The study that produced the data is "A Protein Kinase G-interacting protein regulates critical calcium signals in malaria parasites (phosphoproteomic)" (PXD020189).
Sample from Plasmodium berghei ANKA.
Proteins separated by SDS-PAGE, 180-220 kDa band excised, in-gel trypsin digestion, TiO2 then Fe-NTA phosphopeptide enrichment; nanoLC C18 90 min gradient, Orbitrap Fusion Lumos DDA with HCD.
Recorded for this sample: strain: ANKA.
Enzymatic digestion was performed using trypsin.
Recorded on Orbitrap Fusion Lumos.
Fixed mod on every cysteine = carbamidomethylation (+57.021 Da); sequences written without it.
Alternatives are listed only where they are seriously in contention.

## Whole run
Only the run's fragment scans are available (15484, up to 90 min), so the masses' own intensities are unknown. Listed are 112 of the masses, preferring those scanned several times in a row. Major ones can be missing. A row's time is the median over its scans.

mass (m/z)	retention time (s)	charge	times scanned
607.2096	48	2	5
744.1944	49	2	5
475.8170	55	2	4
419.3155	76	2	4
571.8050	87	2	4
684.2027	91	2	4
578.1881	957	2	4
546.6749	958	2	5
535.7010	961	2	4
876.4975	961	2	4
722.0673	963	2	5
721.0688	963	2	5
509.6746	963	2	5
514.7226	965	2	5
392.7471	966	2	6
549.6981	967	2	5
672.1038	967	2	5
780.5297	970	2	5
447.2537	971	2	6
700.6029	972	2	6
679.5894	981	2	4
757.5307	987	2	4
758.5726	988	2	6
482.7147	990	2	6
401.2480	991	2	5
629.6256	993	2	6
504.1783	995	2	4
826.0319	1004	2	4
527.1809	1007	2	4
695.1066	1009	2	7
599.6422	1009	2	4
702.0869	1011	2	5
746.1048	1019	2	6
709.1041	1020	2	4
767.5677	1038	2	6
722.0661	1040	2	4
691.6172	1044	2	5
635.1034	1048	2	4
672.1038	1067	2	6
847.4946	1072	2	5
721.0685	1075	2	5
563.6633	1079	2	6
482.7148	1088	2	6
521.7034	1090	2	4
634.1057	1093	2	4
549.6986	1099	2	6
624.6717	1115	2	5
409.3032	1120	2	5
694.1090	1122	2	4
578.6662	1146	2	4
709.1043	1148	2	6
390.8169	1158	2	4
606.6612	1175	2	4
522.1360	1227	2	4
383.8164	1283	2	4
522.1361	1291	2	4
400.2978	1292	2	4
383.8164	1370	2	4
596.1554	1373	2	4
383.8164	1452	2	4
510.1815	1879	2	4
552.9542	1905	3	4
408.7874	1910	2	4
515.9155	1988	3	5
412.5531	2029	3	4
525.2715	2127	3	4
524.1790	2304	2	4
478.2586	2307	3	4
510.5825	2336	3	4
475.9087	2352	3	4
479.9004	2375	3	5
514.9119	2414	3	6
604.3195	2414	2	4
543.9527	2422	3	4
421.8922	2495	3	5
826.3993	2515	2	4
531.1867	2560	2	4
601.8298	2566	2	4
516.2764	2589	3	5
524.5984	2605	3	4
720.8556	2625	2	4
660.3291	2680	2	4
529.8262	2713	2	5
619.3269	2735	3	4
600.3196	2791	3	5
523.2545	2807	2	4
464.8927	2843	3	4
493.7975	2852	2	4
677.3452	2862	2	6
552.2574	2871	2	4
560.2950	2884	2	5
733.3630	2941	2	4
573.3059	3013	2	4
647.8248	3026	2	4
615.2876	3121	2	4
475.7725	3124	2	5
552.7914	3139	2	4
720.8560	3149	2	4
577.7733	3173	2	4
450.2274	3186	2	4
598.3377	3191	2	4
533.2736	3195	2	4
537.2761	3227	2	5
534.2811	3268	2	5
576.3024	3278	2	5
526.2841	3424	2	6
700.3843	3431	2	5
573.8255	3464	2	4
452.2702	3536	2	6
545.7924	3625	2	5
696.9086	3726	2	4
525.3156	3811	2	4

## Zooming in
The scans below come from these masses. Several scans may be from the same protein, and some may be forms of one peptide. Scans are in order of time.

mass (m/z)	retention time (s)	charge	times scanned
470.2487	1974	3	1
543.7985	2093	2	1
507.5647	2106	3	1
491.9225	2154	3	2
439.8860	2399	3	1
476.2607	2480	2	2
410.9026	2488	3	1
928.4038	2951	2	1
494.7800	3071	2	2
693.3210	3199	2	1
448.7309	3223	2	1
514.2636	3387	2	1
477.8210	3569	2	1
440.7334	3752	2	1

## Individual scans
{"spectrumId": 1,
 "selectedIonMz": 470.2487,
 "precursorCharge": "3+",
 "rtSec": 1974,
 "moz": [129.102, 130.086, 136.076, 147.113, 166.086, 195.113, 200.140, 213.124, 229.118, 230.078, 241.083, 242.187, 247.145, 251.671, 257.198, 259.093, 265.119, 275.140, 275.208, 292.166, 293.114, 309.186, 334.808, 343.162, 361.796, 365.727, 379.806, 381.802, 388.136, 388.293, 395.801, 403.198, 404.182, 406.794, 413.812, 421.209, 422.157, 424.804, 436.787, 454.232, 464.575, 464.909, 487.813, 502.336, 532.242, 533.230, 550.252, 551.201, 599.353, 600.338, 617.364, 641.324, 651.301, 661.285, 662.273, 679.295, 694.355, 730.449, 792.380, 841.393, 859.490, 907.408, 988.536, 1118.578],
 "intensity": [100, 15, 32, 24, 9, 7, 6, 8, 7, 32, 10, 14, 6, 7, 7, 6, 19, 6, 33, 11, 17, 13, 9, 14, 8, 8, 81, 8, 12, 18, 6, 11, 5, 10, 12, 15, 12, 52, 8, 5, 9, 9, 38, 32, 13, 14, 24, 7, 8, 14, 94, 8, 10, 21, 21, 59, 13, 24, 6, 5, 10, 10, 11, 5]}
Assigned peaks: y1-H2O = 129.102 | y1-NH3 = 130.086 | imm Y = 136.076 | y1 = 147.113 | int. ID = 229.118 | int. DN = 230.078 | int. EE-H2O = 241.083 | int. LK = 242.187 | y4++ = 251.671 | y2-H2O = 257.198 | int. EE = 259.093 | int. YE-CO = 265.119 | b2-NH3 = 275.140 | y2 = 275.208 | b2 = 292.166 | int. YE = 293.114 | y5++ = 309.186 | int. IDN = 343.162 | y6++ = 365.727 | int. EEE = 388.136 | y3 = 388.293 | b3-H2O = 403.198 | b3-NH3 = 404.182 | b3 = 421.209 | int. YEE = 422.157 | parent-NH3+++ = 464.575 | parent-NH3+++ isotope = 464.909 | y4 = 502.336 | b4-H2O = 532.242 | b4-NH3 = 533.230 | b4 = 550.252 | int. YEEE = 551.201 | y5-H2O = 599.353 | y5-NH3 = 600.338 | y5 = 617.364 | a5 = 651.301 | b5-H2O = 661.285 | b5-NH3 = 662.273 | b5 = 679.295 | y6 = 730.449 | b6 = 792.380 | y7 = 859.490 | b7 = 907.408 | y8 = 988.536
Possible sequences: {"KYEEEIDNLKK": "confident"}
Source protein: WD repeat-containing protein 65, putative (PBANKA_1035700, A0A509AL87)

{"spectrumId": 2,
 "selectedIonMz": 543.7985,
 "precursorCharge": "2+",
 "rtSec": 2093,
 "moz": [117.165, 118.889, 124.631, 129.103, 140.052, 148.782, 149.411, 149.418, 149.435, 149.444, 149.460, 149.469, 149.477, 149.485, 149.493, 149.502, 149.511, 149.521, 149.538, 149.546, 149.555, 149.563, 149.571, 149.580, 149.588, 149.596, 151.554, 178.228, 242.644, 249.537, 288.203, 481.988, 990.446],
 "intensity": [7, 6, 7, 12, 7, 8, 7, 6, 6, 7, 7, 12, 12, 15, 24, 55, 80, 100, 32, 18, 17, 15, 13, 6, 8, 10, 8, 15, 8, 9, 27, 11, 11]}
Assigned peaks: none
Possible sequences: no confident match

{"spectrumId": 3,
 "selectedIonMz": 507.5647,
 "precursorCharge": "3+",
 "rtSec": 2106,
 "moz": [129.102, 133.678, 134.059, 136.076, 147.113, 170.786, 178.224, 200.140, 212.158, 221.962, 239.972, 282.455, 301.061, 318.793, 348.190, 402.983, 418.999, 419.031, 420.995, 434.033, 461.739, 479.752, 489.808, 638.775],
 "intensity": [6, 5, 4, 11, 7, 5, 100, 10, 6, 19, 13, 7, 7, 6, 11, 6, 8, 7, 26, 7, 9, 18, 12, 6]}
Assigned peaks: none
Possible sequences: not identified

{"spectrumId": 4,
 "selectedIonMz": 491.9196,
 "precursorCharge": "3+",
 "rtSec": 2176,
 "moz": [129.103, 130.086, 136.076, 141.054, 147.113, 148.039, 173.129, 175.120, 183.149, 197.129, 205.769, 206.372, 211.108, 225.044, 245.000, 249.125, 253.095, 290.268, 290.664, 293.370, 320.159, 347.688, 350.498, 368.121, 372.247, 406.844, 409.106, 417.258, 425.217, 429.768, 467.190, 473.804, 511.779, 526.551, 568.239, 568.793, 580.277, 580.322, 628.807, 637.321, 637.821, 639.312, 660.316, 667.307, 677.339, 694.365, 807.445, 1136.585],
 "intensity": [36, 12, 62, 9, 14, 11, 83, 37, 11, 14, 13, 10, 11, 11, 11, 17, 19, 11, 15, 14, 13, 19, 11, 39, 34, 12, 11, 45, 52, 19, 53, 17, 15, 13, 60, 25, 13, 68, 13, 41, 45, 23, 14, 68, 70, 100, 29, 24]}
Assigned peaks: imm Y = 136.076 | a2 = 173.129 | y1 = 175.120 | int. HD = 253.095 | y4++ = 290.664 | y5++ = 347.688 | int. HDD = 368.121 | y3 = 417.258 | y10+++ = 425.217 | int. HDDV = 467.190 | b5 = 568.239 | y9++ = 568.793 | y4 = 580.322 | y10-NH3++ = 628.807 | y10++ = 637.321 | y10++ isotope = 637.821 | a6 = 639.312 | b6 = 667.307 | y5-NH3 = 677.339 | y5 = 694.365 | y6 = 807.445
Possible sequences: {"SLHDDVLNYNKR": "confident"}
Source protein: WD repeat-containing protein 65, putative (PBANKA_1035700, A0A509AL87)

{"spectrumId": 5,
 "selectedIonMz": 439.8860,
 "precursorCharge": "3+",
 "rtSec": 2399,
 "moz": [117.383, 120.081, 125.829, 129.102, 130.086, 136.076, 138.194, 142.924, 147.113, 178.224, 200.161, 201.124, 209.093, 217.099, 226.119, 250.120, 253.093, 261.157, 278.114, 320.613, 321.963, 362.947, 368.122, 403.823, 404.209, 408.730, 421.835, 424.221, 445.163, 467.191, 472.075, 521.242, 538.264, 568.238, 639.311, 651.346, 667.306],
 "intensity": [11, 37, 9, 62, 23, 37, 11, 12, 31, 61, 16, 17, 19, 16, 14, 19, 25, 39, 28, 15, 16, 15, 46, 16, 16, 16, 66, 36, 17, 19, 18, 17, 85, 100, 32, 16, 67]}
Compared with scan 4, this peptide measures about 156.10 Da lighter. Shared peaks include that scan's b5 and b6. Shifted by that mass: that scan's y3 to 261.157 (y2 here), y4 to 424.221 (y3 here), y5 to 538.264 (y4 here), y6 to 651.346 (y5 here).
Assigned peaks: y1-H2O = 129.102 | y1-NH3 = 130.086 | imm Y = 136.076 | y1 = 147.113 | b2 = 201.124 | int. NY-CO = 250.120 | int. HD = 253.093 | y2 = 261.157 | int. NY = 278.114 | int. HDD = 368.122 | y3 = 424.221 | int. HDDV = 467.191 | y4-NH3 = 521.242 | y4 = 538.264 | b5 = 568.238 | a6 = 639.311 | y5 = 651.346 | b6 = 667.306
Possible sequences: {"SLHDDVLNYNK": "confident"}
Source protein: WD repeat-containing protein 65, putative (PBANKA_1035700, A0A509AL87)

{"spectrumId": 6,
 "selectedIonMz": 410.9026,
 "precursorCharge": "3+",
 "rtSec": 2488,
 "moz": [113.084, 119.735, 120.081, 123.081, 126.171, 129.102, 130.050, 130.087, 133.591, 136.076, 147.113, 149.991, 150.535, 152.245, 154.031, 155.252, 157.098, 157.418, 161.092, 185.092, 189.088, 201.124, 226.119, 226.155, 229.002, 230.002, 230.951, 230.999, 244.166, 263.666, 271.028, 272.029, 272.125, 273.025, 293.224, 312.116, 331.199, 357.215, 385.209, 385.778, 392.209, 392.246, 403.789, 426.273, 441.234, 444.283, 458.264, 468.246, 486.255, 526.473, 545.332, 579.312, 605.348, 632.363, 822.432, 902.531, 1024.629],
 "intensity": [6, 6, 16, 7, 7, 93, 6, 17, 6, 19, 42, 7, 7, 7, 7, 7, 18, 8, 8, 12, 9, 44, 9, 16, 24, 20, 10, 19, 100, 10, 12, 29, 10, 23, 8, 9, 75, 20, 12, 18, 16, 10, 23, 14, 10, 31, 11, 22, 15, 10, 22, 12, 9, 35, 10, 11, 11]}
Assigned peaks: b2-NH3++ = 113.084 | y1-H2O = 129.102 | y1-NH3 = 130.087 | y1 = 147.113 | y3-H2O++ = 157.098 | y2-H2O = 226.155 | y2 = 244.166 | y3 = 331.199 | b3 = 357.215 | b7-H2O++ = 385.209 | y4-H2O = 426.273 | y4 = 444.283 | y9-H2O++ = 486.255 | y5 = 545.332 | y6 = 632.363
Possible sequences: {"IKDLESTLSPK": "fairly confident"}
Source protein: WD repeat-containing protein 65, putative (PBANKA_1035700, A0A509AL87)

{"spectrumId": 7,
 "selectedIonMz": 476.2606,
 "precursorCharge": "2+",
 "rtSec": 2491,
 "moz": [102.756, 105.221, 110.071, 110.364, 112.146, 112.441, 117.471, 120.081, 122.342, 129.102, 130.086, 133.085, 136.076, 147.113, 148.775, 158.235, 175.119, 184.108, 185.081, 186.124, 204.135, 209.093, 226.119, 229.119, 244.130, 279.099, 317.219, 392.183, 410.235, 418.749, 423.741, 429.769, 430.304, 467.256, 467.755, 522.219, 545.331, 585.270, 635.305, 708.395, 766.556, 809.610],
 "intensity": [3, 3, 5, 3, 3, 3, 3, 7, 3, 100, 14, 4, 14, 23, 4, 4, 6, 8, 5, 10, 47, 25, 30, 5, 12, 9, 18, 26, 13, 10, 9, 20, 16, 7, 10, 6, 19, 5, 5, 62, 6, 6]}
Assigned peaks: y1-H2O = 129.102 | y1-NH3 = 130.086 | imm Y = 136.076 | y1 = 147.113 | y2-H2O = 186.124 | y2 = 204.135 | b2-H2O = 226.119 | int. DL = 229.119 | b2 = 244.130 | int. YD = 279.099 | y3 = 317.219 | int. YDL = 392.183 | y7-NH3++ = 410.235 | y7++ = 418.749 | y4 = 430.304 | parent-H2O++ = 467.256 | b4 = 522.219 | y5 = 545.331 | b5 = 635.305 | y6 = 708.395
Possible sequences: {"DKYDLLGK": "confident"}
Source protein: WD repeat-containing protein 65, putative (PBANKA_1035700, A0A509AL87)

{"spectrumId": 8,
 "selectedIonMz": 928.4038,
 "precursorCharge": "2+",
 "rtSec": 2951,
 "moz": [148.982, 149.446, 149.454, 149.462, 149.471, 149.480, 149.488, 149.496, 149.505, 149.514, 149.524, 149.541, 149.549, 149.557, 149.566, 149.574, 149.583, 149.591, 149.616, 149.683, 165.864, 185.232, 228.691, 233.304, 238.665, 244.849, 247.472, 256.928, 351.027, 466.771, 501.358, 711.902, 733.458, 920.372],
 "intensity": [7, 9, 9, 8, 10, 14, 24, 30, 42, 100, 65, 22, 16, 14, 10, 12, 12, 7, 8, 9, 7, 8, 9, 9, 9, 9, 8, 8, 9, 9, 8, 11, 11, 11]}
Assigned peaks: none
Possible sequences: unassigned

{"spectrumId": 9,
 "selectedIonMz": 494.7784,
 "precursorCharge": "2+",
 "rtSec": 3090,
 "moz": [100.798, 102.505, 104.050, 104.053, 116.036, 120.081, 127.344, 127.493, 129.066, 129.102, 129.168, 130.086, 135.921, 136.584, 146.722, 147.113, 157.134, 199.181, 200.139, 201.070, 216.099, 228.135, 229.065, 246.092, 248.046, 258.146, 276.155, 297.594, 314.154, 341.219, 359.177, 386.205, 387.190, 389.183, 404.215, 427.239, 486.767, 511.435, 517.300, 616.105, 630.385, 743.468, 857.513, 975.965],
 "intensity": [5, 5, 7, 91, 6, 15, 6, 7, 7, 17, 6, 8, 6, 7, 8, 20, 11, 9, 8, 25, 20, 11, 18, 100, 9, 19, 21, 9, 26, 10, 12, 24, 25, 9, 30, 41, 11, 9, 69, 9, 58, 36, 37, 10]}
Assigned peaks: imm M = 104.053 | y1-H2O = 129.102 | y1-NH3 = 130.086 | y1 = 147.113 | int. NL-CO = 200.139 | int. NL = 228.135 | b2-NH3 = 229.065 | b2 = 246.092 | y2-H2O = 258.146 | y2 = 276.155 | int. NLL = 341.219 | b3 = 359.177 | y3-H2O = 386.205 | y3-NH3 = 387.190 | y3 = 404.215 | y4 = 517.300 | y5 = 630.385 | y6 = 743.468 | y7 = 857.513
Possible sequences: {"MNLLIQEK": "confident"}
Source protein: WD repeat-containing protein 65, putative (PBANKA_1035700, A0A509AL87)

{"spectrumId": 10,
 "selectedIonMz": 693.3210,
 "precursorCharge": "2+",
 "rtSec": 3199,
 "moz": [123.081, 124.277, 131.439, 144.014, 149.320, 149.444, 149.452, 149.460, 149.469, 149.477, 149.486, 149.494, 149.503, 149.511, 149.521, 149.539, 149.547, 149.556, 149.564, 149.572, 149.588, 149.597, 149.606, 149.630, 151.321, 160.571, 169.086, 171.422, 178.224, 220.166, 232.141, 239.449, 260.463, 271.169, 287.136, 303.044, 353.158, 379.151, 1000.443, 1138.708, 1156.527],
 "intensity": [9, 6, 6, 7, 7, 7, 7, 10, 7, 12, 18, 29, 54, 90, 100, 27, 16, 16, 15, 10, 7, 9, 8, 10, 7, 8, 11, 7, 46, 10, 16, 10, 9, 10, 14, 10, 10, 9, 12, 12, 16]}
Assigned peaks: none
Possible sequences: not identified

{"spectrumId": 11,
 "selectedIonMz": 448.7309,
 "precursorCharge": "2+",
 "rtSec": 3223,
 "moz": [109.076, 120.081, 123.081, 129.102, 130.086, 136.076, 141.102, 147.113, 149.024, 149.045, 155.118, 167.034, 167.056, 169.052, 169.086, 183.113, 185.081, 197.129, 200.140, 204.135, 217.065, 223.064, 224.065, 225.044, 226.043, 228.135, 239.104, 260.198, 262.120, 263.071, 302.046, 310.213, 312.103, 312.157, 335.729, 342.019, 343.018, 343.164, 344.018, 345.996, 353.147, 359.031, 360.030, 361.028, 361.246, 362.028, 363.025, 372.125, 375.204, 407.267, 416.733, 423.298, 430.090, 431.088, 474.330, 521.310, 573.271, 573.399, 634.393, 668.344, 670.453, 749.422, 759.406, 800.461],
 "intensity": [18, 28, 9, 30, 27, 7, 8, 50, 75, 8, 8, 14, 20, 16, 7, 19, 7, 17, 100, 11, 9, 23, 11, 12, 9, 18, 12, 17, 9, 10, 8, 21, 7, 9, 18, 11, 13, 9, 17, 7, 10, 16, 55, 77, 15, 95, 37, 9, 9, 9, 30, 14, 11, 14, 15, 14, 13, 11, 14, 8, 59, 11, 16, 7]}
Assigned peaks: imm F = 120.081 | y1-H2O = 129.102 | y1-NH3 = 130.086 | y1 = 147.113 | y2 = 260.198 | b2 = 263.071 | b3-CH4SO = 312.157 | y3 = 407.267 | parent-CH4SO++ = 416.733 | y4 = 521.310 | b5-CH4SO = 573.271 | y5 = 634.393 | y6 = 749.422
Possible sequences: {"M[+15.9949]DLNFLK": "fairly confident"}
Source protein: WD repeat-containing protein 65, putative (PBANKA_1035700, A0A509AL87)
Probably co-isolated: NIPVILTK (2+, m/z 449.29): b2 = 228.135 | y3 = 361.246 | y4 = 474.330 | y5 = 573.399 | y6 = 670.453

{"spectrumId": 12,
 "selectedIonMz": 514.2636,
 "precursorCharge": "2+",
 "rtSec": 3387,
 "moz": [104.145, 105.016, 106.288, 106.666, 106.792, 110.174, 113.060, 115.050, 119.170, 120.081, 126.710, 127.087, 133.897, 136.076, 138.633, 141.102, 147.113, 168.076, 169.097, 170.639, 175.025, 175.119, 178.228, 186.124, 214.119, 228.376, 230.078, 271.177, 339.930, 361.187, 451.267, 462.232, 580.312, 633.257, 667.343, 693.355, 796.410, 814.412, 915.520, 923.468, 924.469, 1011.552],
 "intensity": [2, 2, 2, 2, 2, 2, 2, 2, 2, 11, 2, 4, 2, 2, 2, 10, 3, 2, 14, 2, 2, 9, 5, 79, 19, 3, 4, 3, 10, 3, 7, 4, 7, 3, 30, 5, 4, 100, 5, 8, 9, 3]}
Assigned peaks: imm F = 120.081 | imm Y = 136.076 | y1 = 175.119 | a2 = 186.124 | b2 = 214.119 | y2-NH3 = 271.177 | b3 = 361.187 | y3 = 451.267 | y4 = 580.312 | y5 = 667.343 | y6 = 814.412
Possible sequences: {"NVFSEYIR": "confident"}
Source protein: WD repeat-containing protein 65, putative (PBANKA_1035700, A0A509AL87)

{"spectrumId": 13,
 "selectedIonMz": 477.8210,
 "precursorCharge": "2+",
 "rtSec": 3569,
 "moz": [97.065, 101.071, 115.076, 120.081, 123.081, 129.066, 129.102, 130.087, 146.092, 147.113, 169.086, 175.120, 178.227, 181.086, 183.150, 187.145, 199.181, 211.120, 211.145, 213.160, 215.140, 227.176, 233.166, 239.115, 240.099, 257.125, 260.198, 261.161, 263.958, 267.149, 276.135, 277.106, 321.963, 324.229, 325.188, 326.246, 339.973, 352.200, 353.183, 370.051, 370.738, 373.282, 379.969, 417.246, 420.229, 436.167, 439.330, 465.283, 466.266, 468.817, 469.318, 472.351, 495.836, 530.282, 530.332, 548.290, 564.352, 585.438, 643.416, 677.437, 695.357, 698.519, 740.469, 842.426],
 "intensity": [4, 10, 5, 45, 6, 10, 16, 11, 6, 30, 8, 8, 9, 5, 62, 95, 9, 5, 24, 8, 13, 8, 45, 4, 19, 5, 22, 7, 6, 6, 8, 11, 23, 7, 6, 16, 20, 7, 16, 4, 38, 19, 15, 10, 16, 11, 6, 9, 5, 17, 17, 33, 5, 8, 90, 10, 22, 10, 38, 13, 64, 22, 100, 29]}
Assigned peaks: a1 = 101.071 | y1-H2O = 129.102 | y1-NH3 = 130.087 | y1 = 147.113 | b2-H2O = 239.115 | b2-NH3 = 240.099 | b2 = 257.125 | y2 = 260.198 | int. LIV = 326.246 | b3-H2O = 352.200 | b3-NH3 = 353.183 | y3 = 373.282 | int. LIVI = 439.330 | b4-H2O = 465.283 | b4-NH3 = 466.266 | parent-H2O++ = 468.817 | parent-H2O++ isotope = 469.318 | y4 = 472.351 | b5-H2O = 564.352 | y5 = 585.438 | b6-H2O = 677.437 | y6 = 698.519
Possible sequences: {"QQLIVILK": "confident"}
Source protein: AP2 domain transcription factor AP2-I, putative (PBANKA_1205900, A0A509ATM1)
Probably co-isolated: TIPILIER (2+, m/z 477.80): y1 = 175.120 | b2 = 215.140 | y3 = 417.246 | y4 = 530.332 | y5 = 643.416 | y6 = 740.469

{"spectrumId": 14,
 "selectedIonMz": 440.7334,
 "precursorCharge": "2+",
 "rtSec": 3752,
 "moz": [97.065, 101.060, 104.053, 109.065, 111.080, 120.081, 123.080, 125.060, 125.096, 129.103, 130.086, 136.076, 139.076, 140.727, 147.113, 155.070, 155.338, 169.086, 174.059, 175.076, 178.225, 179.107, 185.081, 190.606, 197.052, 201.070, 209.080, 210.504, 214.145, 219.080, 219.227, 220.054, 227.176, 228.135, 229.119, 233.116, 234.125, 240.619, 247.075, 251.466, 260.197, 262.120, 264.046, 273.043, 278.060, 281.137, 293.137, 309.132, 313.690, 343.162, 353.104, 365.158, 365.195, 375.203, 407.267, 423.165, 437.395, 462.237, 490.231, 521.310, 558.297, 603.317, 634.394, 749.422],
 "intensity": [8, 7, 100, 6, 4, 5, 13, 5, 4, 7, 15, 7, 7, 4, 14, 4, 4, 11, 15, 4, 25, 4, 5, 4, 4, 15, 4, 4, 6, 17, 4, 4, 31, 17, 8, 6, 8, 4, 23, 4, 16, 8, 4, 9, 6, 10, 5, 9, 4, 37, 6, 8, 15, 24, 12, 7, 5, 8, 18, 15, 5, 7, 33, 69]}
Against scan 11, this peptide measures about 16.00 Da lighter. The peaks in common include scan 11's y1, y2, y3, y4, y5 and y6. Moved by the same mass: that scan's b2 to 247.075.
Assigned peaks: imm M = 104.053 | imm F = 120.081 | y1-H2O = 129.103 | y1-NH3 = 130.086 | y1 = 147.113 | a2 = 219.080 | int. LN = 228.135 | int. DL = 229.119 | int. NF-CO = 234.125 | b2 = 247.075 | y2 = 260.197 | int. NF = 262.120 | int. DLN = 343.162 | int. LNF = 375.203 | y3 = 407.267 | int. DLNF = 490.231 | y4 = 521.310 | y5 = 634.394 | y6 = 749.422
Possible sequences: {"MDLNFLK": "confident"}
Source protein: WD repeat-containing protein 65, putative (PBANKA_1035700, A0A509AL87)

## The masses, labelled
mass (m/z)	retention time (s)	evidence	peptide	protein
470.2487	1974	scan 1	KYEEEIDNLKK	WD repeat-containing protein 65, putative (A0A509AL87)
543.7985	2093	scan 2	not assigned	-
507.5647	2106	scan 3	not assigned	-
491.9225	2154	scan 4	SLHDDVLNYNKR	WD repeat-containing protein 65, putative (A0A509AL87)
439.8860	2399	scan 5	SLHDDVLNYNK	WD repeat-containing protein 65, putative (A0A509AL87)
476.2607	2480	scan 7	DKYDLLGK	WD repeat-containing protein 65, putative (A0A509AL87)
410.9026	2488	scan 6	IKDLESTLSPK	WD repeat-containing protein 65, putative (A0A509AL87)
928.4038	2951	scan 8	not assigned	-
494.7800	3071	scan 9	MNLLIQEK	WD repeat-containing protein 65, putative (A0A509AL87)
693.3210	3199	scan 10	not assigned	-
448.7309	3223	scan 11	M[+15.9949]DLNFLK	WD repeat-containing protein 65, putative (A0A509AL87)
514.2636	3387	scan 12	NVFSEYIR	WD repeat-containing protein 65, putative (A0A509AL87)
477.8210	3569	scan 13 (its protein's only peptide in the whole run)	QQLIVILK	AP2 domain transcription factor AP2-I, putative (A0A509ATM1) (rests on one peptide)
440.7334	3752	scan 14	MDLNFLK	WD repeat-containing protein 65, putative (A0A509AL87)

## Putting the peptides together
- Scans 1, 4, 5, 6, 7, 9, 11, 12 and 14: 8 peptides of WD repeat-containing protein 65, putative (PBANKA_1035700, A0A509AL87). These scans cover residues 1096-1103, 1149-1167, 1252-1262, 1303-1314, 1366-1373 and 1419-1425 of its 1440 residues.